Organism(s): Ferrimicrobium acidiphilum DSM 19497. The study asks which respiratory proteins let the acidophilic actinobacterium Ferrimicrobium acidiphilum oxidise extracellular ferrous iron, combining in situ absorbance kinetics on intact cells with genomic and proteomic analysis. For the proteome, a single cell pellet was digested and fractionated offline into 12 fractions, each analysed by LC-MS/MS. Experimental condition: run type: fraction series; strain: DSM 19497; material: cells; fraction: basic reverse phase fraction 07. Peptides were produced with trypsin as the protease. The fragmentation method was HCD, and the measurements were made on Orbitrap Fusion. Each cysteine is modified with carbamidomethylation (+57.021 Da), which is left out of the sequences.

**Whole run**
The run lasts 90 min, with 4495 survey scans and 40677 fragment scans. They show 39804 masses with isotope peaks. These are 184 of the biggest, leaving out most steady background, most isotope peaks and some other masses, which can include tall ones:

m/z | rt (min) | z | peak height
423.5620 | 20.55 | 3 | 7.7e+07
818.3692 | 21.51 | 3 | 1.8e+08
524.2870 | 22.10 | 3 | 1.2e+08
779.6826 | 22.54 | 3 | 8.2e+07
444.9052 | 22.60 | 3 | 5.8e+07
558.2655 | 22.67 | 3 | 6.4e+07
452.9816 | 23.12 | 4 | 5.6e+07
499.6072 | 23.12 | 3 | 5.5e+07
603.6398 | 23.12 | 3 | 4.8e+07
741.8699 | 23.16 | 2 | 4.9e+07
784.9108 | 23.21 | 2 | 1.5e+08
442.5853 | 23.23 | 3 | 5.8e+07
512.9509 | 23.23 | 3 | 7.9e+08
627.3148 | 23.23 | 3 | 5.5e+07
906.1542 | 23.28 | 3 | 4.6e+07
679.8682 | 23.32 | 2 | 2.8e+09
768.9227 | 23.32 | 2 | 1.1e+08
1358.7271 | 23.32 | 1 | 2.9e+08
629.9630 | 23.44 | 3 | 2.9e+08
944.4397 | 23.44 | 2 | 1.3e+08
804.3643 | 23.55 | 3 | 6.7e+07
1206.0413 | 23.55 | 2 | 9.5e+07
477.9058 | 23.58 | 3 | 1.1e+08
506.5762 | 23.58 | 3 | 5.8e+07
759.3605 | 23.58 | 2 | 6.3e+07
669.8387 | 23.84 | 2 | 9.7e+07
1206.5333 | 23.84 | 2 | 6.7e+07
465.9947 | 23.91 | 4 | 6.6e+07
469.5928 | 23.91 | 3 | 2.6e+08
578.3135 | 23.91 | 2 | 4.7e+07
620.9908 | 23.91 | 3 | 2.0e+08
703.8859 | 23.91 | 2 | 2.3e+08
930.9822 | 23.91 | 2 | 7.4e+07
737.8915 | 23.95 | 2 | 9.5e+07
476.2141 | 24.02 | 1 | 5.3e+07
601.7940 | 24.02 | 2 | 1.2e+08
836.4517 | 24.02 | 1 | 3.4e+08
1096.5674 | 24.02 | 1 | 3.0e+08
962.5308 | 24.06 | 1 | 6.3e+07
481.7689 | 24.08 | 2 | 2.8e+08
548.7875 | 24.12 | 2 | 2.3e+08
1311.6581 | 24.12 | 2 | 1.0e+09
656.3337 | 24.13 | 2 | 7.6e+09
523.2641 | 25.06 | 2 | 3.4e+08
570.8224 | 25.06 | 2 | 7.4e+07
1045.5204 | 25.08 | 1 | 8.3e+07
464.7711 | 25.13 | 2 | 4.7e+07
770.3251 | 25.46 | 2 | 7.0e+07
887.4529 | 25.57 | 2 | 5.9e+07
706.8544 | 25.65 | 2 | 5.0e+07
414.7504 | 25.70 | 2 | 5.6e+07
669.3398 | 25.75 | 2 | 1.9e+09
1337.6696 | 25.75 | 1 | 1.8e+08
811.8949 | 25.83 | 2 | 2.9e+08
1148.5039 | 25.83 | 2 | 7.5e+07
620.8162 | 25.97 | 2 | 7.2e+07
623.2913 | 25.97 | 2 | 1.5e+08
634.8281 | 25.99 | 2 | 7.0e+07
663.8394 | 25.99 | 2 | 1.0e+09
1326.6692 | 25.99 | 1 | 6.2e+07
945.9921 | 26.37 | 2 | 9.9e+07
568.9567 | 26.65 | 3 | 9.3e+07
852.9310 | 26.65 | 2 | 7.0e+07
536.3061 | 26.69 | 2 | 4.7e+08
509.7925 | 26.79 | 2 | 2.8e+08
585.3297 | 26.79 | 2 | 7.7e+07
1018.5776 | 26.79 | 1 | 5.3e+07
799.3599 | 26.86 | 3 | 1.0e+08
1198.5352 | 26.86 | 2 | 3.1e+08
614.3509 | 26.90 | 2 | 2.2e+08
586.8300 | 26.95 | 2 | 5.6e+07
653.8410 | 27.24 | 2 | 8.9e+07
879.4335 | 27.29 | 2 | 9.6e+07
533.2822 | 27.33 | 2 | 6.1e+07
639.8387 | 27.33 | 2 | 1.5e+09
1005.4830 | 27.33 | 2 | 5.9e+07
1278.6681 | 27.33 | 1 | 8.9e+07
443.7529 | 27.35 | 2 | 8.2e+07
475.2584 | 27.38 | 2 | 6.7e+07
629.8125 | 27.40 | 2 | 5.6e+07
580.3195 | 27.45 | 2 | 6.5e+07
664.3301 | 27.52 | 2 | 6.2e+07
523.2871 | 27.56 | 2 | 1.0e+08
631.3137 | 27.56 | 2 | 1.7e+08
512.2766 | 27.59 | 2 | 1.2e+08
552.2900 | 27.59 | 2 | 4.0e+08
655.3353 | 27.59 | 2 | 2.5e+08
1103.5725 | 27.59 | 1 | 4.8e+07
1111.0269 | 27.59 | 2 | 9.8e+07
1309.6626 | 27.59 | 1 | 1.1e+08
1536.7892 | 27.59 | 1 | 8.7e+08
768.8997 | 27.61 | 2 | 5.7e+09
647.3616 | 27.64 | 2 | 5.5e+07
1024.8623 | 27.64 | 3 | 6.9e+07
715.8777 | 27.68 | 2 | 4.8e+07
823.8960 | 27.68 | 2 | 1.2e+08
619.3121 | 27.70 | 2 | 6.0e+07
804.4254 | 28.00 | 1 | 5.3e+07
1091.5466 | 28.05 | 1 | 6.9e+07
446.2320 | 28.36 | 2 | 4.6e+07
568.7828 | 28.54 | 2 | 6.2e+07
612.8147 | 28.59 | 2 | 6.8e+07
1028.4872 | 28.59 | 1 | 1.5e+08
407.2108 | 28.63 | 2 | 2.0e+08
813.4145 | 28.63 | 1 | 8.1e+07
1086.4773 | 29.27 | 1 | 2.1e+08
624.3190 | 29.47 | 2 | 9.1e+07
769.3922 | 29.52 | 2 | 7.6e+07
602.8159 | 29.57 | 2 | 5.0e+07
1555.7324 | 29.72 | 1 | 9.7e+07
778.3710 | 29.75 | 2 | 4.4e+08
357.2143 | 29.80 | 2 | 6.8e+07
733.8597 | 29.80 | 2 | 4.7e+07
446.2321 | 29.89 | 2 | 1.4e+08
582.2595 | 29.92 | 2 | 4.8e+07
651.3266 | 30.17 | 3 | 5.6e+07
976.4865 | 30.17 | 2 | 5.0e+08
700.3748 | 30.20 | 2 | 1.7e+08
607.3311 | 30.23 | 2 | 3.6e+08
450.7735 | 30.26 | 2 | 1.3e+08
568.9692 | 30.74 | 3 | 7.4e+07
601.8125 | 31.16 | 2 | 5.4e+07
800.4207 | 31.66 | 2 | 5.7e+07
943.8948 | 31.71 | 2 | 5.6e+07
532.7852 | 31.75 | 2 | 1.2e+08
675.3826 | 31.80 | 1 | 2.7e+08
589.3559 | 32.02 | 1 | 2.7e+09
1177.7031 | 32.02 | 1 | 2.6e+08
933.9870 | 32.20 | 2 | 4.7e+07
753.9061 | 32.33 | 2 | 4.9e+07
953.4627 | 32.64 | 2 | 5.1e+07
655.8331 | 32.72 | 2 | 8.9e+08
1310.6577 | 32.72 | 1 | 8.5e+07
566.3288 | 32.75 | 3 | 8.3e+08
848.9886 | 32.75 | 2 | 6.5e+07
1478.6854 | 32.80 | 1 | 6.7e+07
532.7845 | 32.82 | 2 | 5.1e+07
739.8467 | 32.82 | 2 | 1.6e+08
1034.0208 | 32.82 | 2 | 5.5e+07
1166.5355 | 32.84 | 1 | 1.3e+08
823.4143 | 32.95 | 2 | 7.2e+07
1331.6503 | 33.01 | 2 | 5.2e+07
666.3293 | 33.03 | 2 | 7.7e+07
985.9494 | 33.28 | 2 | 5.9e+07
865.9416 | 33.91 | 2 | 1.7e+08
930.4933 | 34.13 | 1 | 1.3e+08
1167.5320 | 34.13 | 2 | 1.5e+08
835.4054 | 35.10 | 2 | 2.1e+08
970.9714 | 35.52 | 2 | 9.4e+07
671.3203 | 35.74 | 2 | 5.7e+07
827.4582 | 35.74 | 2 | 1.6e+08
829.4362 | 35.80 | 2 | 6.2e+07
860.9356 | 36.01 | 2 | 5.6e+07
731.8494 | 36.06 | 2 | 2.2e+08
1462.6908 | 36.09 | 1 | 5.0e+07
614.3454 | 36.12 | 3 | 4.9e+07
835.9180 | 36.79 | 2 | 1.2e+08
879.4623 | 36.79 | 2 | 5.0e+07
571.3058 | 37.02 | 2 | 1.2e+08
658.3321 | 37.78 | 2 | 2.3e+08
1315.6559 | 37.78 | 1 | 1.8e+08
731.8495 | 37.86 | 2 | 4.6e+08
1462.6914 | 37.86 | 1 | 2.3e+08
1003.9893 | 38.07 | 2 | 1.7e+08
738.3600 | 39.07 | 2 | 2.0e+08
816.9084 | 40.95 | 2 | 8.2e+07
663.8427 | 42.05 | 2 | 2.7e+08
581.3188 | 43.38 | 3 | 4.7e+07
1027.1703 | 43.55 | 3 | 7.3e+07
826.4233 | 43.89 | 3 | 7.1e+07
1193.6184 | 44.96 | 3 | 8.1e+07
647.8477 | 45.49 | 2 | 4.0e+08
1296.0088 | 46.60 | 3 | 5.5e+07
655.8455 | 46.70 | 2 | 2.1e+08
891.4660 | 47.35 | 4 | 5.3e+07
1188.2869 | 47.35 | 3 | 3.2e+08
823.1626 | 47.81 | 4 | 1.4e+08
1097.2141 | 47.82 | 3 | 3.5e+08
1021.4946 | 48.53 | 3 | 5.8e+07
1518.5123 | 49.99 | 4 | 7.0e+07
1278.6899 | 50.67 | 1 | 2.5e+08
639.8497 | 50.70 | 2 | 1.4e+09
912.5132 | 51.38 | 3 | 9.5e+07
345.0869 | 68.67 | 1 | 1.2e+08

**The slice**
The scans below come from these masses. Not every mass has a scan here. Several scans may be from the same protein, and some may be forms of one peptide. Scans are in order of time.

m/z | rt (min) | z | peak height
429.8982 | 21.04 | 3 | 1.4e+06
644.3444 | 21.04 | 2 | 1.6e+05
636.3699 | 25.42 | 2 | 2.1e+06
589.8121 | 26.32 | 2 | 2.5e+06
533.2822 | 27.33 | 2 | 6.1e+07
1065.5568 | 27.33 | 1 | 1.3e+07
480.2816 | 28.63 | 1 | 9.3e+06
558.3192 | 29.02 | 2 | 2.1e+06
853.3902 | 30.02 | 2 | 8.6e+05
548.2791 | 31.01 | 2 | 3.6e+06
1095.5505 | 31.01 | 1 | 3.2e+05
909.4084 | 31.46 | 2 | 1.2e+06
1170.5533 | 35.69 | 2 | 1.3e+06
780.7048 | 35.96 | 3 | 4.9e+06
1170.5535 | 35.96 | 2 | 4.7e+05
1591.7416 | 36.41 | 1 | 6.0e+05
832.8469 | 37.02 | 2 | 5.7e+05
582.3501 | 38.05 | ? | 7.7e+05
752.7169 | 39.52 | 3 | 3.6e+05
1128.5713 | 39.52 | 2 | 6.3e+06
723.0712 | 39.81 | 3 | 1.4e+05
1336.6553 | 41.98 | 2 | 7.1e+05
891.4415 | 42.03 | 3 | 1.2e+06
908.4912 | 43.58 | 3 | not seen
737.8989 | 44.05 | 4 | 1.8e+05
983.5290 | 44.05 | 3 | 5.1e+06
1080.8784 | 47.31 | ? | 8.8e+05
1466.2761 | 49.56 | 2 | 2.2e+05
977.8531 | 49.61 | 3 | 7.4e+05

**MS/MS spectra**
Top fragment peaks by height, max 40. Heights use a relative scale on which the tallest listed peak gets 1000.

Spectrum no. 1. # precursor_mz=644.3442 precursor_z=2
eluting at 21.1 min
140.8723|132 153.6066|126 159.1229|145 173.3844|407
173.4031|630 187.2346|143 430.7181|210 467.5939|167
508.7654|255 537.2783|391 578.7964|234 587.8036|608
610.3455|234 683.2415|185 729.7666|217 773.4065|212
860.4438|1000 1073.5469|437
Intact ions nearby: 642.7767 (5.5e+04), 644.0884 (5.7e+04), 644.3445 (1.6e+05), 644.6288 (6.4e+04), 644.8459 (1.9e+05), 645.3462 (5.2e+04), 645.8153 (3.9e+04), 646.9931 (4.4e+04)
Fragment assignments:
860.4438	y8
587.8036	y12++
1073.5469	y11
537.2783	y11++
508.7654	y10++
578.7964	y12-H2O++
610.3455	y6
773.4065	y7
430.7181	y8++
Sequence: ITGGVSYHAVAGR, probability 99%

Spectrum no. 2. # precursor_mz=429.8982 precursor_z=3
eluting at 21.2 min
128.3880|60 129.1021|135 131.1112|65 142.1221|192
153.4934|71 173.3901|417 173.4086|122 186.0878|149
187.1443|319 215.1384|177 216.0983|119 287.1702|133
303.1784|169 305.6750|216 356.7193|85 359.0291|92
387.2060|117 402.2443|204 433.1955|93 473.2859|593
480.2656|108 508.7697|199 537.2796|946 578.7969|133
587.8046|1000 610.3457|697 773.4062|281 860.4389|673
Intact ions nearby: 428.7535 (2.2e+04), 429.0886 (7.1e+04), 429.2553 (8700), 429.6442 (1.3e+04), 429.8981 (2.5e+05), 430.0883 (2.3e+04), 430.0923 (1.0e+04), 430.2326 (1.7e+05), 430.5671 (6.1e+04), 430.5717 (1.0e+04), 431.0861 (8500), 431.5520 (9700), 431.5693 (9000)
Same neutral mass as scan 1, at another charge and at about the same time. Recurring here: scan 1's y6, y7, y8, y10++, y11++ and y12++.
Fragment assignments:
587.8046	y12++
537.2796	y11++
610.3457	y6
860.4389	y8
473.2859	y5
187.1443	a2
773.4062	y7
305.6750	y6++
402.2443	y4
508.7697	y10++
215.1384	b2
303.1784	y3
578.7969	y12-H2O++
216.0983	internal TGG
387.2060	y7++
Sequence: ITGGVSYHAVAGR, probability 99%

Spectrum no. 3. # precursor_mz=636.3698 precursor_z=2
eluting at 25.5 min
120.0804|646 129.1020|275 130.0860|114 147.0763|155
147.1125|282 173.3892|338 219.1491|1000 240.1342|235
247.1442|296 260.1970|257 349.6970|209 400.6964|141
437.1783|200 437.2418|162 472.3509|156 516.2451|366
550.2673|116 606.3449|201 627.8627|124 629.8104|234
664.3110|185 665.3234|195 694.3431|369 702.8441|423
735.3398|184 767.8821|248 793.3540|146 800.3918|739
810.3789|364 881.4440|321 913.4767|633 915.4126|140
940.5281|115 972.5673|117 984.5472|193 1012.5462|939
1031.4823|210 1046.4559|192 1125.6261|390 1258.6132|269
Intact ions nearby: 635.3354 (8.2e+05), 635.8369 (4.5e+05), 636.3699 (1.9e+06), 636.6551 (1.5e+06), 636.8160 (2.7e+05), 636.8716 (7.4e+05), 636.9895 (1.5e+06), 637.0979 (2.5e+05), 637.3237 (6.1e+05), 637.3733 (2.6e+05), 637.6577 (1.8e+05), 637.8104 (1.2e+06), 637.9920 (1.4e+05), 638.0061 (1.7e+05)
Fragment assignments:
1012.5462	b10
800.3918	b8
913.4767	b9
1125.6261	b11
147.1125	y1
129.1020	y1-H2O
260.1970	y2
984.5472	a10
472.3509	y4
400.6964	b8++
627.8627	parent-NH3++
130.0860	y1-NH3
Sequence: RTVEGAADLVIK, probability 90%

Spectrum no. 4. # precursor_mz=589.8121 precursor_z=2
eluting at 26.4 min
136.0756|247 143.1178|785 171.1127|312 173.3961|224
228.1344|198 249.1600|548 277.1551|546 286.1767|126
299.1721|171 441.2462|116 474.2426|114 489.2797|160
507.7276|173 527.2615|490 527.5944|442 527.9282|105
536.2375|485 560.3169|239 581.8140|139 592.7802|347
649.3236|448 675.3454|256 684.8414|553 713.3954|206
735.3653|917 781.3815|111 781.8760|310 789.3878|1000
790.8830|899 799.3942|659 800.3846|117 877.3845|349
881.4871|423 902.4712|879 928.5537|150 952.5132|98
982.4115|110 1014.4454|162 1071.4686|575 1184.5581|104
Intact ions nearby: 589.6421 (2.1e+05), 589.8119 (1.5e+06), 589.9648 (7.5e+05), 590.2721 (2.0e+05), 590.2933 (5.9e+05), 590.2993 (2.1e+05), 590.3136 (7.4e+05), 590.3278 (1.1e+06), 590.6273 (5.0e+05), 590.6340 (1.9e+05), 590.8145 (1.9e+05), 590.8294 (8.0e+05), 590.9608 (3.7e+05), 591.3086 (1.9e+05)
Fragment assignments:
789.3878	y8
902.4712	y9
249.1600	a2
277.1551	b2
675.3454	y7
136.0756	Y immonium
560.3169	y6
489.2797	y5
Sequence: YLINDAATAAR, probability 99%

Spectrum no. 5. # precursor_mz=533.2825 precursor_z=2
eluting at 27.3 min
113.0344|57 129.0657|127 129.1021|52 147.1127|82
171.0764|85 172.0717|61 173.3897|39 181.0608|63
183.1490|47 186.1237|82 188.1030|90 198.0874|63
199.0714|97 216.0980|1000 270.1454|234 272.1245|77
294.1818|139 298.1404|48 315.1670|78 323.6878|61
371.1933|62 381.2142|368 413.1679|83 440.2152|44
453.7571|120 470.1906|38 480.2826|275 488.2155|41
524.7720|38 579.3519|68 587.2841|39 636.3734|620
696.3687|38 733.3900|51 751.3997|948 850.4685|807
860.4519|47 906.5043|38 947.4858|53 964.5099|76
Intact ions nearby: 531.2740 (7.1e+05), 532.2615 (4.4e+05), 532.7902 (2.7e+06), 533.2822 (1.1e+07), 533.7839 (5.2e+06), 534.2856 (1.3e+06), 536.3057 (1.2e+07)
Fragment assignments:
216.0980	b2
751.3997	y7
850.4685	y8
636.3734	y6
381.2142	y3
480.2826	y4
294.1818	y2
199.0714	b2-NH3
188.1030	a2
413.1679	b4-NH3
147.1127	y1
315.1670	b3
272.1245	internal VDG
964.5099	y9
579.3519	y5
198.0874	b2-H2O
371.1933	internal VDGV
947.4858	y9-NH3
129.1021	y1-H2O
733.3900	y7-H2O
298.1404	b3-NH3
524.7720	parent-NH3++
470.1906	b5-NH3
Sequence: TNVDGVVSFK, probability 99%

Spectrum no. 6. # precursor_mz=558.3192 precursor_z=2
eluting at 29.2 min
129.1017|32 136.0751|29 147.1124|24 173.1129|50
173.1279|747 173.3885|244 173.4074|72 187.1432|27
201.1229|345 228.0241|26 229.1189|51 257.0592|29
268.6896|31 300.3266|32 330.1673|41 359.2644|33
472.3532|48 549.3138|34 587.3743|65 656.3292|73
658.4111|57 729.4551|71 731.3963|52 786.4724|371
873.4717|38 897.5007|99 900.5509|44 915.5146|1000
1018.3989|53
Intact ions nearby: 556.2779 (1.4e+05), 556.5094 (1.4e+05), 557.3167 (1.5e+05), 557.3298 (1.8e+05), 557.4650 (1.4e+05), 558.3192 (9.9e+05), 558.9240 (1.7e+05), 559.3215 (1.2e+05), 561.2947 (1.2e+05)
Fragment assignments:
915.5146	y9
173.1279	a2
786.4724	y8
201.1229	b2
897.5007	y9-H2O
729.4551	y7
587.3743	y5
658.4111	y6
229.1189	internal VE
472.3532	y4
330.1673	b3
549.3138	parent-H2O++
359.2644	y3
129.1017	y1-H2O
147.1124	y1
Sequence: TVEGAADLVIK, probability 99%

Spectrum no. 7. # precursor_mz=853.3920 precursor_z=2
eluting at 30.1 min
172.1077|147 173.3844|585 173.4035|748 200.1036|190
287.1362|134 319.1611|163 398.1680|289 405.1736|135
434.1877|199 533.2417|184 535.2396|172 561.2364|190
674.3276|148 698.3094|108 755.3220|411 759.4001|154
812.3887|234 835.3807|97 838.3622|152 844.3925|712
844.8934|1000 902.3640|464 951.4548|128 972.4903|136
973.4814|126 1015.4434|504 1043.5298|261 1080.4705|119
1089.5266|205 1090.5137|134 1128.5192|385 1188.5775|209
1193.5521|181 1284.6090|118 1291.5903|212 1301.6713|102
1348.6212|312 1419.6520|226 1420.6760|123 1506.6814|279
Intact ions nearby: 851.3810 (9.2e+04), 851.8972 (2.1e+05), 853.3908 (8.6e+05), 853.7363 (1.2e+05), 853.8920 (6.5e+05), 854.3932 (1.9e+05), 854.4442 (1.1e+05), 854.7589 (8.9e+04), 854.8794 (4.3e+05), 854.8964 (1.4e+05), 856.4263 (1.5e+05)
Fragment assignments:
844.8934	parent-NH3++
844.3925	parent-H2O++
1015.4434	y9
902.3640	y8
755.3220	y7
1128.5192	y10
1348.6212	y12
398.1680	b5-NH3
1506.6814	y14
1419.6520	y13
1291.5903	y11
434.1877	y4
200.1036	b2
561.2364	b6-NH3
535.2396	y5
319.1611	y3
838.3622	y8-CH4SO
674.3276	b7-NH3
172.1077	a2
287.1362	b3
951.4548	b9
1284.6090	y12-CH4SO
698.3094	y6
Sequence: QASAGYLIM(+15.99)GYTN(+0.98)GDK, probability 99%

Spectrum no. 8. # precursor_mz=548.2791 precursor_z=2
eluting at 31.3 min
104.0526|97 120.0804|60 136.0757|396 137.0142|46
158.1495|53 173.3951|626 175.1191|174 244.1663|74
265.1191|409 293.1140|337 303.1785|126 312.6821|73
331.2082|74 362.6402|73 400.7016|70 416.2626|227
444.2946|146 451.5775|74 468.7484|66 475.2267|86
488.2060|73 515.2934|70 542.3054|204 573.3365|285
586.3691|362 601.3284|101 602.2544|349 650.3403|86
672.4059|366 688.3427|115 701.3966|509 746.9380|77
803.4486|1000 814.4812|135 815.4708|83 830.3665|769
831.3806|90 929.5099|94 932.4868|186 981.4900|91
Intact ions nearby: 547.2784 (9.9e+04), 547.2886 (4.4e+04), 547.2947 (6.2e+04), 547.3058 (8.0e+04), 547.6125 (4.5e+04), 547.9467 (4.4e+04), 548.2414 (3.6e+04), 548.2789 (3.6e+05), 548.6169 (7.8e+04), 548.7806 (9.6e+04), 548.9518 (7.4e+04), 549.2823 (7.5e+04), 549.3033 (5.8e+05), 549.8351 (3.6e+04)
Fragment assignments:
803.4486	y7
265.1191	a2
136.0757	Y immonium
672.4059	y6
293.1140	b2
573.3365	y5
932.4868	y8
175.1191	y1
444.2946	y4
104.0526	M immonium
331.2082	y3
Sequence: YEMVELGVR, probability 99%

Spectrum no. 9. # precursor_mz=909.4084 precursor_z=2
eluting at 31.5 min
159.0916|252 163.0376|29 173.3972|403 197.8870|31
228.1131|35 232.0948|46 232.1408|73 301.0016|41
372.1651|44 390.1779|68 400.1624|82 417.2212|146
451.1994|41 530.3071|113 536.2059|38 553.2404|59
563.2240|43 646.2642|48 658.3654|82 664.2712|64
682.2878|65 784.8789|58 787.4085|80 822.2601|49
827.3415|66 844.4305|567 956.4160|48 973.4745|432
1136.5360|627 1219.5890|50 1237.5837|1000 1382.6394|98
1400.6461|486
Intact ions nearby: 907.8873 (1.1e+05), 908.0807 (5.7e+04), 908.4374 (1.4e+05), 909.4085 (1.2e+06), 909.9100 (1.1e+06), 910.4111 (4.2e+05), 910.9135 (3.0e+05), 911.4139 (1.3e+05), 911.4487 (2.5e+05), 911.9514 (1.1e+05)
Fragment assignments:
1237.5837	y11
1136.5360	y10
844.4305	y8
1400.6461	y12
973.4745	y9
159.0916	W immonium
417.2212	y4
530.3071	y5
1382.6394	y12-H2O
400.1624	b4-H2O
658.3654	y6
787.4085	y7
232.1408	y2
827.3415	b7-H2O
682.2878	b6
664.2712	b6-H2O
232.0948	b3
563.2240	b5-H2O
451.1994	internal WYT
Sequence: SGSWYTYEGEQLGQGR, probability 99%

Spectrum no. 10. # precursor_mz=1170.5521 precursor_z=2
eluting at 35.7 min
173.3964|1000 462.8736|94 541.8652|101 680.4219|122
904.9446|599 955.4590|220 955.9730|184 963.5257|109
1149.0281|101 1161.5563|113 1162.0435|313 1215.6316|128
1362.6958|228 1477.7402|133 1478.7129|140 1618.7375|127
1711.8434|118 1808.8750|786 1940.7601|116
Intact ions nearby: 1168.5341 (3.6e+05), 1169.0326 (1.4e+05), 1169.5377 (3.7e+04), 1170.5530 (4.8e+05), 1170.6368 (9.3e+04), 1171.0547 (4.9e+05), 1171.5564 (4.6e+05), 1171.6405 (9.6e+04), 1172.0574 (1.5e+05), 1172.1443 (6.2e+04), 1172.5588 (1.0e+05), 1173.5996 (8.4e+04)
Fragment assignments:
1808.8750	y15
904.9446	y15++
1162.0435	parent-NH3++
1362.6958	y11
955.4590	y16++
1477.7402	y12
1215.6316	y10
1711.8434	y14
1161.5563	parent-H2O++
Sequence: ATQ(+0.98)ETPSFDFDDLKQEVVNR, probability 85%; another sequence or form, probability 15%

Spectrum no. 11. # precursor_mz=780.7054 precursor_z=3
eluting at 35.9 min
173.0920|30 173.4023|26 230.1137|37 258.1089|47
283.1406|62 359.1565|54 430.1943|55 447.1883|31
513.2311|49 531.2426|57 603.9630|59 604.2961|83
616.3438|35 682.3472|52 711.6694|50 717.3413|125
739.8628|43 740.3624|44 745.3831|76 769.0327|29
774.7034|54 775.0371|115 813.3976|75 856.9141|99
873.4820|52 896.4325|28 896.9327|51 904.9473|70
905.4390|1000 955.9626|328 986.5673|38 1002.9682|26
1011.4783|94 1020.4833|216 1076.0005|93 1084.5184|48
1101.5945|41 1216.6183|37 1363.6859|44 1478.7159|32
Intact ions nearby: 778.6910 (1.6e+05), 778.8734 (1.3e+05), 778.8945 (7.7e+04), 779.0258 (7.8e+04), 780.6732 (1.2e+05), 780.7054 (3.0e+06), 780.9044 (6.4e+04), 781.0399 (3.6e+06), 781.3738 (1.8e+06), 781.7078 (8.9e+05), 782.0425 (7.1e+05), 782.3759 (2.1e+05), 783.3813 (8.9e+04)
Fragment assignments:
905.4390	y15++
955.9626	y16++
1020.4833	y17++
775.0371	parent-NH3+++
856.9141	y14++
1011.4783	y17-H2O++
1076.0005	y18-NH3++
745.3831	y6
813.3976	y13++
283.1406	b3-H2O
531.2426	b5
430.1943	b4
774.7034	parent-H2O+++
359.1565	internal TQE
873.4820	y7
682.3472	y11++
896.9327	y15-NH3++
513.2311	b5-H2O
1084.5184	y18++
258.1089	internal QE
1363.6859	y11
740.3624	y12++ iso1
739.8628	y12++
1101.5945	y9
986.5673	y8
230.1137	internal TQ
1216.6183	y10
616.3438	y5
1478.7159	y12
447.1883	internal PSFD
173.0920	b2
896.4325	y15-H2O++
Sequence: ATQETPSFDFDDLKQ(+0.98)EVVNR, probability 95%

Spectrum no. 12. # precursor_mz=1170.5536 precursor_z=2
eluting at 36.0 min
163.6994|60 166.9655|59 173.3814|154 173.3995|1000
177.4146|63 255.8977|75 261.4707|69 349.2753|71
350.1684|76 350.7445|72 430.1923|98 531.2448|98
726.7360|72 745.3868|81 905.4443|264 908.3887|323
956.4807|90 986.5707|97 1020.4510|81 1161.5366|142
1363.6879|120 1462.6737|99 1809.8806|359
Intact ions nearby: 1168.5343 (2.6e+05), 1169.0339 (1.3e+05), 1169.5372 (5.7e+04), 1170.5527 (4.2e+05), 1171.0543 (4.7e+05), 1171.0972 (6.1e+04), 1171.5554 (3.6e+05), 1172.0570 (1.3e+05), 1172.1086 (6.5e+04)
Same neutral mass as scan 11, in a different charge state and at about the same time. Recurring here: that scan's b4, b5, y6, y8, y11 and y15++.
Fragment assignments:
1809.8806	y15
905.4443	y15++
1363.6879	y11
430.1923	b4
531.2448	b5
986.5707	y8
745.3868	y6
Sequence: ATQETPSFDFDDLKQ(+0.98)EVVNR, probability 65%; ATQETPSFDFDDLKQEVVN(+0.98)R, probability 20%; another sequence or form, probability 15%

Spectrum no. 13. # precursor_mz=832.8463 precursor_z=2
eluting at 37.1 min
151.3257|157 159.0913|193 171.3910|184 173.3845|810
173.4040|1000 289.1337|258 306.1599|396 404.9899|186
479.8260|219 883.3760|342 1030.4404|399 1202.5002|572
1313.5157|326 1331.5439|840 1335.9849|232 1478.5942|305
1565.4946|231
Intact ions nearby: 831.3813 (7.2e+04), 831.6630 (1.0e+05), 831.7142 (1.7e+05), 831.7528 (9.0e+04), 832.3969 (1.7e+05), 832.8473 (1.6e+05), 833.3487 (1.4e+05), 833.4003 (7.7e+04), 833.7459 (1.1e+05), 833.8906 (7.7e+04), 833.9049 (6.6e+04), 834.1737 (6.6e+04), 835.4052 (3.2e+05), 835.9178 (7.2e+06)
Fragment assignments:
1331.5439	y11
1202.5002	y10
1030.4404	y8
306.1599	a2
883.3760	y7
1313.5157	y11-H2O
1478.5942	y12
159.0913	W immonium
Sequence: WFEGN(+0.98)FSDYEVDR, probability 90%

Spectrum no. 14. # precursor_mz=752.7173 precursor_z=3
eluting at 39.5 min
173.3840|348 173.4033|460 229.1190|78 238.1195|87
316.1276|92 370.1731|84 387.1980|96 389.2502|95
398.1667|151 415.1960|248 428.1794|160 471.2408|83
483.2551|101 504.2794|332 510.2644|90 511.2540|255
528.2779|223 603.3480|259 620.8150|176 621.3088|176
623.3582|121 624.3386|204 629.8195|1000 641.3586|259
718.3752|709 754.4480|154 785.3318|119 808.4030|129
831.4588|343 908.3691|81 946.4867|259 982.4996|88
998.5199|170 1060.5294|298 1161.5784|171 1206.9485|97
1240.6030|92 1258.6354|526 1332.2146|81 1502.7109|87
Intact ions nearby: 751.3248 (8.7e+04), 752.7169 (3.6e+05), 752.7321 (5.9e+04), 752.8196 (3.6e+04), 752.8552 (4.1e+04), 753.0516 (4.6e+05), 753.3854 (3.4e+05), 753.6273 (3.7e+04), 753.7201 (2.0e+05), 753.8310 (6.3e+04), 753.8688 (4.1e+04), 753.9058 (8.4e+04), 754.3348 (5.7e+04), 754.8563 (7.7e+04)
Fragment assignments:
629.8195	y11++
718.3752	y6
1258.6354	y11
831.4588	y7
504.2794	y4
1060.5294	y9
946.4867	y8
603.3480	y5
641.3586	b7
511.2540	b6-NH3
415.1960	b5
528.2779	b6
624.3386	b7-NH3
621.3088	y11-NH3++
620.8150	y11-H2O++
1161.5784	y10
998.5199	b10
428.1794	internal PTND
754.4480	b8
398.1667	b5-NH3
808.4030	y14++
623.3582	b7-H2O
387.1980	a5
389.2502	y3
316.1276	b4
510.2644	b6-H2O
1502.7109	y13
229.1190	internal LD
Sequence: SGGNVLLLDEPTNDLDVDTLR, probability 99%

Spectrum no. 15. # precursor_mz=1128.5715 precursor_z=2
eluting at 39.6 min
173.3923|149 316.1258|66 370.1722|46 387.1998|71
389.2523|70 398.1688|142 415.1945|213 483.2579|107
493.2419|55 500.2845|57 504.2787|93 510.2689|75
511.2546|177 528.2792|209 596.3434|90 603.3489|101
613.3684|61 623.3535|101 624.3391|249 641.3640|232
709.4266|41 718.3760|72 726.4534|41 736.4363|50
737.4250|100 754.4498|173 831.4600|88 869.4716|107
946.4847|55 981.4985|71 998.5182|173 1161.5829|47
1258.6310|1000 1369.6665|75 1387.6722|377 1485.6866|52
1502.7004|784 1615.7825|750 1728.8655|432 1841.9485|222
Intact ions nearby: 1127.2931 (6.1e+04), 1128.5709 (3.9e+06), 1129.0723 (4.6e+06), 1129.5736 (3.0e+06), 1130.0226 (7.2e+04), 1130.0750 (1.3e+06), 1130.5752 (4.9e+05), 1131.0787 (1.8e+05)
Same neutral mass as scan 14, in a different charge state and at about the same time. Recurring here: that scan's y4, y5, y6, y7, y8, y10, y11 and y13.
Fragment assignments:
1258.6310	y11
1502.7004	y13
1615.7825	y14
1728.8655	y15
1387.6722	y12
624.3391	b7-NH3
641.3640	b7
1841.9485	y16
415.1945	b5
528.2792	b6
511.2546	b6-NH3
754.4498	b8
998.5182	b10
398.1688	b5-NH3
869.4716	b9
603.3489	y5
623.3535	b7-H2O
737.4250	b8-NH3
504.2787	y4
831.4600	y7
1369.6665	y12-H2O
510.2689	b6-H2O
718.3760	y6
387.1998	a5
981.4985	b10-NH3
389.2523	y3
316.1258	b4
613.3684	a7
500.2845	a6
946.4847	y8
1485.6866	y13-NH3
736.4363	b8-H2O
1161.5829	y10
726.4534	a8
Sequence: SGGNVLLLDEPTNDLDVDTLR, probability 99%

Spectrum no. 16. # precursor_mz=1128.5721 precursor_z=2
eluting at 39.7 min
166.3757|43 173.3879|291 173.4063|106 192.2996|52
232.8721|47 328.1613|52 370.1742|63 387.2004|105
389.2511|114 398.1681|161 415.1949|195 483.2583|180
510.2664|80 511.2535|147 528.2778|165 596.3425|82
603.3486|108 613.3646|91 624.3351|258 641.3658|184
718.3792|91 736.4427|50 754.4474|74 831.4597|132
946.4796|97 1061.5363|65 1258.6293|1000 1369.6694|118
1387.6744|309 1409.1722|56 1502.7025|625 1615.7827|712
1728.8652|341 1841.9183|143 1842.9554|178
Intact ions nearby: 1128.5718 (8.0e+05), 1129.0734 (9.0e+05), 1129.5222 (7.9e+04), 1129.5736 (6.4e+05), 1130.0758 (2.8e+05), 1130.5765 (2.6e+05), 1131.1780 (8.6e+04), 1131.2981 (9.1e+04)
Same neutral mass as scan 14, at another charge and at about the same time. The peaks in common include scan 14's b8, y3, y5, y6, y7, y8, y11 and y13.
Fragment assignments:
1258.6293	y11
1615.7827	y14
1502.7025	y13
1728.8652	y15
1387.6744	y12
624.3351	b7-NH3
415.1949	b5
641.3658	b7
528.2778	b6
398.1681	b5-NH3
511.2535	b6-NH3
831.4597	y7
1369.6694	y12-H2O
389.2511	y3
603.3486	y5
387.2004	a5
946.4796	y8
613.3646	a7
718.3792	y6
510.2664	b6-H2O
754.4474	b8
328.1613	internal GGNV
736.4427	b8-H2O
Sequence: SGGNVLLLDEPTNDLDVDTLR, probability 99%

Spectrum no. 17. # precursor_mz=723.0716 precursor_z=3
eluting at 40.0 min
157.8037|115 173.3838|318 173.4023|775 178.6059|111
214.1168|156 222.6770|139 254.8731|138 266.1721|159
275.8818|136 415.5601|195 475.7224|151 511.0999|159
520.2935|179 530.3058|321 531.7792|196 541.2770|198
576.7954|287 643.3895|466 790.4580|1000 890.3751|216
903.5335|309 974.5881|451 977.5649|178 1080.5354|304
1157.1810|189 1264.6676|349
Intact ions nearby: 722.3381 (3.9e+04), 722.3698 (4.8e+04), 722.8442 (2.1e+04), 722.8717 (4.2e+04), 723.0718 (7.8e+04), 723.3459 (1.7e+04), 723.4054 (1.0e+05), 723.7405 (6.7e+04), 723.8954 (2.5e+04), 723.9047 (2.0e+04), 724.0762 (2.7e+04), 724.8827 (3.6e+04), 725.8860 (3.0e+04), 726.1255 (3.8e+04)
Fragment assignments:
790.4580	y6
643.3895	y5
974.5881	y8
1264.6676	b12
530.3058	y4
1080.5354	b10
Sequence: LTANLNHTNTLAIFINQLR, probability 90%

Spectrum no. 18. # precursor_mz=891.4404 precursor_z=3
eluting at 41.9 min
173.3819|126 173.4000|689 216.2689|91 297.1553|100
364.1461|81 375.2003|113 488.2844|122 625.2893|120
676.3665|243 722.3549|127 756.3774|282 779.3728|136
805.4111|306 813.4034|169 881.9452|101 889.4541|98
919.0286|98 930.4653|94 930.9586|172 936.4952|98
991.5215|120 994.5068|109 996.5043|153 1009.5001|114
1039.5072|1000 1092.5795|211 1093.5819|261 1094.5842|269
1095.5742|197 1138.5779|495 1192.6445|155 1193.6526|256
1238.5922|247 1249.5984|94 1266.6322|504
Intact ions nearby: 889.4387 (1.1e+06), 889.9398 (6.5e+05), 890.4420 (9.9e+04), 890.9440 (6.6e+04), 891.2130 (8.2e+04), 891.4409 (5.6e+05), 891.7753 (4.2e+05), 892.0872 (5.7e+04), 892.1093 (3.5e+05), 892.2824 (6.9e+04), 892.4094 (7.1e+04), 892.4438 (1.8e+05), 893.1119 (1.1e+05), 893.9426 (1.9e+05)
Fragment assignments:
1039.5072	y9
1266.6322	y11
1138.5779	y10
805.4111	y7
756.3774	b7
1238.5922	b12
676.3665	y6
930.9586	y17++ iso1
813.4034	b8
488.2844	y4
625.2893	b6-H2O
991.5215	b10-H2O
375.2003	y3
881.9452	y16++
297.1553	internal PAQ
1249.5984	y11-NH3
930.4653	y17++
Sequence: GLVQ(+0.98)Q(+0.98)DLGPVDNPAQVFSETSLEAR, probability 90%

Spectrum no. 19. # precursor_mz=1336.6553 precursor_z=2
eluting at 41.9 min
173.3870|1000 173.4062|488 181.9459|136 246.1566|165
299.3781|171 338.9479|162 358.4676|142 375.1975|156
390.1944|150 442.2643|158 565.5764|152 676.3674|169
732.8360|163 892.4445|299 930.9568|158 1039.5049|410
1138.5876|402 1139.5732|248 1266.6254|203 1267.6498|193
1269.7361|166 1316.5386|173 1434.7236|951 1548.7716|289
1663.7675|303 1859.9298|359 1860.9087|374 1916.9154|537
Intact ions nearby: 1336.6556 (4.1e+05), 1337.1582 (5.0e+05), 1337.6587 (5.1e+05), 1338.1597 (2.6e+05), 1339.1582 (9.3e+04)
Same neutral mass as scan 18, at another charge and at about the same time. The peaks in common include that scan's y3, y6, y9, y10 and y11.
Fragment assignments:
1434.7236	y13
1916.9154	y18
1039.5049	y9
1138.5876	y10
1859.9298	y17
1663.7675	y15
892.4445	y8
1548.7716	y14
1266.6254	y11
676.3674	y6
246.1566	y2
375.1975	y3
Sequence: GLVQ(+0.98)Q(+0.98)DLGPVDNPAQVFSETSLEAR, probability 70%; another sequence or form, probability 30%

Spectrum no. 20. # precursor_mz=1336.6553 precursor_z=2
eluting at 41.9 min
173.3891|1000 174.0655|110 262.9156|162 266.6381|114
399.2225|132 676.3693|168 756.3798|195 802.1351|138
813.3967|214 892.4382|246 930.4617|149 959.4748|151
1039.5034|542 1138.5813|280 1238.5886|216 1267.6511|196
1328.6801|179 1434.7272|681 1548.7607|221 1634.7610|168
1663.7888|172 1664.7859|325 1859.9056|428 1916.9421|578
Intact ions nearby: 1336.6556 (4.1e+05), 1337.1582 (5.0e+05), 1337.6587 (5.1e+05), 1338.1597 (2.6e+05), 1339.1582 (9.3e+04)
The same neutral mass as scan 18, in a different charge state and at about the same time. The peaks in common include scan 18's b7, b8, b12, y6, y9, y10 and y17++.
Fragment assignments:
1434.7272	y13
1916.9421	y18
1039.5034	y9
1859.9056	y17
1664.7859	y15 iso1
1138.5813	y10
892.4382	y8
1548.7607	y14
1238.5886	b12
813.3967	b8
756.3798	b7
1663.7888	y15
676.3693	y6
930.4617	y17++
399.2225	b4
Sequence: GLVQ(+0.98)Q(+0.98)DLGPVDNPAQVFSETSLEAR, probability 85%; another sequence or form, probability 15%

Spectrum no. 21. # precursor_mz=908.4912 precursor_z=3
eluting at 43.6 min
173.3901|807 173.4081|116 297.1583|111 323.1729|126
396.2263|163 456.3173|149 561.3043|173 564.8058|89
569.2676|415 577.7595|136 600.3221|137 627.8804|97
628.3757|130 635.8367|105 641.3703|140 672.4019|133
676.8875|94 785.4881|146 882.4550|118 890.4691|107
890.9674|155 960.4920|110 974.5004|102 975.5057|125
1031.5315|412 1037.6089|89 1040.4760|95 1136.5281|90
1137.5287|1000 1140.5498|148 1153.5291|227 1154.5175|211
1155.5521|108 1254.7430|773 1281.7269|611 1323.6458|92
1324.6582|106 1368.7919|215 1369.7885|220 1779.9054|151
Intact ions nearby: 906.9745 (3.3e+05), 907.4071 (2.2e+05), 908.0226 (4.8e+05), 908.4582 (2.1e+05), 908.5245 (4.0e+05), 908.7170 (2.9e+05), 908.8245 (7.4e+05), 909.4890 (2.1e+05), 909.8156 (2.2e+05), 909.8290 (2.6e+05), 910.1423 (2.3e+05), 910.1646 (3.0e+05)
Fragment assignments:
1281.7269	y11
1031.5315	b10
456.3173	y4
641.3703	y11++
600.3221	b12++
960.4920	b9
635.8367	b13++
676.8875	y12++
1037.6089	y9
564.8058	b11++
Sequence: GGYVAHVLYAPAATAPFTYAFVPVIK, probability 90%

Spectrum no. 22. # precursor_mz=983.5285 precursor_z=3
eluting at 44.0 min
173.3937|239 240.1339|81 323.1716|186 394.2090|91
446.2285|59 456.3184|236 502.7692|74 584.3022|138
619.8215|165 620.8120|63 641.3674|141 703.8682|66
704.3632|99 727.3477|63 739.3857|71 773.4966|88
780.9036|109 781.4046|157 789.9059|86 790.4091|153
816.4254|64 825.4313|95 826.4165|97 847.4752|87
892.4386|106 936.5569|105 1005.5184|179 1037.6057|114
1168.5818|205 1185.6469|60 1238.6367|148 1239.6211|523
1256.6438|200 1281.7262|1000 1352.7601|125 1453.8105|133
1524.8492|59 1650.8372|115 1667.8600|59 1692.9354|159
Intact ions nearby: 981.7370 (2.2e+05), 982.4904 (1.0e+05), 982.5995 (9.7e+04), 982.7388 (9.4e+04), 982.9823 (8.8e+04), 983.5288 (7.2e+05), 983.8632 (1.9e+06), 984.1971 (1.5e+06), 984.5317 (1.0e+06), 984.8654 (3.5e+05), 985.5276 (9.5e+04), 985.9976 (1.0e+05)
Compared with scan 21, this peptide measures about 225.11 Da heavier. Shared peaks include scan 21's y4, y9, y11 and y11++. Shifted by that mass: scan 21's b10 to 1256.6438 (b12 here).
Fragment assignments:
1281.7262	y11
1239.6211	b12-NH3
456.3184	y4
1168.5818	b11-NH3
1256.6438	b12
1005.5184	b10-NH3
619.8215	b12-H2O++
1692.9354	y16
790.4091	b16-H2O++ iso1
1238.6367	b12-H2O
641.3674	y11++
584.3022	b11-H2O++
1453.8105	y13
1352.7601	y12
1650.8372	b17-NH3
1037.6057	y9
892.4386	b9-NH3
936.5569	y8
704.3632	b14-NH3++
825.4313	b17-H2O++
773.4966	y7
789.9059	b16-H2O++
240.1339	internal APA
502.7692	b10-H2O++
739.3857	b15-H2O++
703.8682	b14-H2O++
727.3477	internal PFTYAF
1524.8492	y14
1667.8600	b17
446.2285	b9-H2O++
Sequence: QPGGYVAHVLYAPAATAPFTYAFVPVIK, probability 90%

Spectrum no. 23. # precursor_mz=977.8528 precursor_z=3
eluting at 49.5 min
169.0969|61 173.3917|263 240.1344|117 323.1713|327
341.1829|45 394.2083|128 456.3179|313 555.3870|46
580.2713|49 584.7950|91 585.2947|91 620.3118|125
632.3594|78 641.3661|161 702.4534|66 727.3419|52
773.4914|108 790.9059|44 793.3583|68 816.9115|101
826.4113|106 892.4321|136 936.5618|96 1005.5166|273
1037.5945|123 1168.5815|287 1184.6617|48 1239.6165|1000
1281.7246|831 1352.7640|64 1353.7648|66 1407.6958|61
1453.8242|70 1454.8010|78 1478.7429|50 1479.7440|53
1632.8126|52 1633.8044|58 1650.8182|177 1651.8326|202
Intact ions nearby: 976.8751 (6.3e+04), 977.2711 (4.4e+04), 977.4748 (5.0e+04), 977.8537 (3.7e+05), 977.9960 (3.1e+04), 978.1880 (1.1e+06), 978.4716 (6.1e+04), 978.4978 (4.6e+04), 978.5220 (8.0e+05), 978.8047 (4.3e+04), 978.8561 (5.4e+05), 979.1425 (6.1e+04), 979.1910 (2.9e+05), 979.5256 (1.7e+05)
Relative to scan 22, this peptide measures about 17.03 Da lighter. The peaks in common include scan 22's y4, y7, y8, y9, y11, y11++ and y12. Moved by the same mass: scan 22's b12 to 1239.6165, b17 to 1650.8182.
Fragment assignments:
1239.6165	b12
1281.7246	y11
456.3179	y4
1168.5815	b11
1005.5166	b10
1651.8326	b17 iso1
1650.8182	b17
641.3661	y11++
892.4321	b9
620.3118	b12++
1037.5945	y9
240.1344	internal APA
773.4914	y7
816.9115	b17-H2O++
936.5618	y8
585.2947	b11++ iso1
584.7950	b11++
632.3594	y11-H2O++
793.3583	b8
702.4534	y6
1353.7648	y12 iso1
1352.7640	y12
169.0969	internal AP
1407.6958	b14
1633.8044	b17-NH3
1479.7440	b15 iso1
1632.8126	b17-H2O
727.3419	internal PFTYAF
1478.7429	b15
1184.6617	y10
555.3870	y5
341.1829	internal PAAT
Sequence: (-17.03)-QPGGYVAHVLYAPAATAPFTYAFVPVIK, probability 99%

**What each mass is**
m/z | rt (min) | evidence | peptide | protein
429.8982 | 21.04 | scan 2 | ITGGVSYHAVAGR | DUF1634 domain-containing protein (A0A0D8FT74)
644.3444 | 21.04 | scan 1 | ITGGVSYHAVAGR | DUF1634 domain-containing protein (A0A0D8FT74)
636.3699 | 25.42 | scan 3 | RTVEGAADLVIK | Uncharacterized protein (A0A0D8FY44)
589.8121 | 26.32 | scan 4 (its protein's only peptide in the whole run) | YLINDAATAAR | moeZ (rests on one peptide)
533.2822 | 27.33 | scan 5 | TNVDGVVSFK | Glycosyltransferase RgtA/B/C/D-like domain-containing protein (A0A0D8FQC8)
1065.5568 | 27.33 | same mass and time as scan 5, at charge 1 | TNVDGVVSFK | Glycosyltransferase RgtA/B/C/D-like domain-containing protein (A0A0D8FQC8)
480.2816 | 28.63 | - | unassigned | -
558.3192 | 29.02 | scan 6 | TVEGAADLVIK | Uncharacterized protein (A0A0D8FY44)
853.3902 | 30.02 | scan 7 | QASAGYLIM(+15.99)GYTN(+0.98)GDK | Glycosyltransferase RgtA/B/C/D-like domain-containing protein (A0A0D8FQC8)
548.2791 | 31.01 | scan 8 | YEMVELGVR | Molybdate ABC transporter periplasmic substrate-binding protein (A0A0D8FQA8)
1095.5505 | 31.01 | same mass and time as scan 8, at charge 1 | YEMVELGVR | Molybdate ABC transporter periplasmic substrate-binding protein (A0A0D8FQA8)
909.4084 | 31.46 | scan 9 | SGSWYTYEGEQLGQGR | recA
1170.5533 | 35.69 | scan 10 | ATQ(+0.98)ETPSFDFDDLKQEVVNR | Uncharacterized protein (A0A0D8FY44)
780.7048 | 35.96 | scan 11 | ATQETPSFDFDDLKQ(+0.98)EVVNR | Uncharacterized protein (A0A0D8FY44)
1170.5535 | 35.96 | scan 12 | ATQETPSFDFDDLKQ(+0.98)EVVNR (site uncertain) | Uncharacterized protein (A0A0D8FY44)
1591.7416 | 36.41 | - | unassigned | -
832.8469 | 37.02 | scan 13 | WFEGN(+0.98)FSDYEVDR | ettA
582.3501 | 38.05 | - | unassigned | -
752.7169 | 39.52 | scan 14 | SGGNVLLLDEPTNDLDVDTLR | ettA
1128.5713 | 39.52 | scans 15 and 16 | SGGNVLLLDEPTNDLDVDTLR | ettA
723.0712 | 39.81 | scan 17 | LTANLNHTNTLAIFINQLR | recA
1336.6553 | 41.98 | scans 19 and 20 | GLVQ(+0.98)Q(+0.98)DLGPVDNPAQVFSETSLEAR | Molybdate ABC transporter periplasmic substrate-binding protein (A0A0D8FQA8)
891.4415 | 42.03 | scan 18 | GLVQ(+0.98)Q(+0.98)DLGPVDNPAQVFSETSLEAR | Molybdate ABC transporter periplasmic substrate-binding protein (A0A0D8FQA8)
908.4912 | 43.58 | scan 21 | GGYVAHVLYAPAATAPFTYAFVPVIK | Glycosyltransferase RgtA/B/C/D-like domain-containing protein (A0A0D8FQC8)
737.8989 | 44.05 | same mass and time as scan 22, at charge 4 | QPGGYVAHVLYAPAATAPFTYAFVPVIK | Glycosyltransferase RgtA/B/C/D-like domain-containing protein (A0A0D8FQC8)
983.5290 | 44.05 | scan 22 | QPGGYVAHVLYAPAATAPFTYAFVPVIK | Glycosyltransferase RgtA/B/C/D-like domain-containing protein (A0A0D8FQC8)
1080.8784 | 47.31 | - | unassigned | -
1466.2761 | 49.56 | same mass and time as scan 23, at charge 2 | (-17.03)-QPGGYVAHVLYAPAATAPFTYAFVPVIK | Glycosyltransferase RgtA/B/C/D-like domain-containing protein (A0A0D8FQC8)
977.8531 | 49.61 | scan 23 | (-17.03)-QPGGYVAHVLYAPAATAPFTYAFVPVIK | Glycosyltransferase RgtA/B/C/D-like domain-containing protein (A0A0D8FQC8)

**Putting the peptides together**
- Scans 3, 6, 10, 11 and 12: 3 peptides of Uncharacterized protein (FEAC_02510, A0A0D8FY44). These scans cover residues 2-21 and 86-97 of its 188 residues.
- Scans 5, 7, 21, 22 and 23: 4 peptides of Glycosyltransferase RgtA/B/C/D-like domain-containing protein (FEAC_29130, A0A0D8FQC8). These scans cover residues 604-619, 714-723 and 737-764 of its 767 residues.
- Scans 8, 18 and 20: 2 peptides of Molybdate ABC transporter periplasmic substrate-binding protein (FEAC_29540, A0A0D8FQA8). These scans cover residues 155-163 and 170-194 of its 309 residues. Scan 19 may belong here too.
- Scans 9 and 17: 2 peptides of Protein RecA (recA, A0A0D8FYH6). These scans cover residues 175-193 and 284-299 of its 350 residues.
- Scans 13, 14, 15 and 16: 2 peptides of Energy-dependent translational throttle protein EttA (ettA, A0A0D8FU70). These scans cover residues 474-494 and 535-547 of its 568 residues.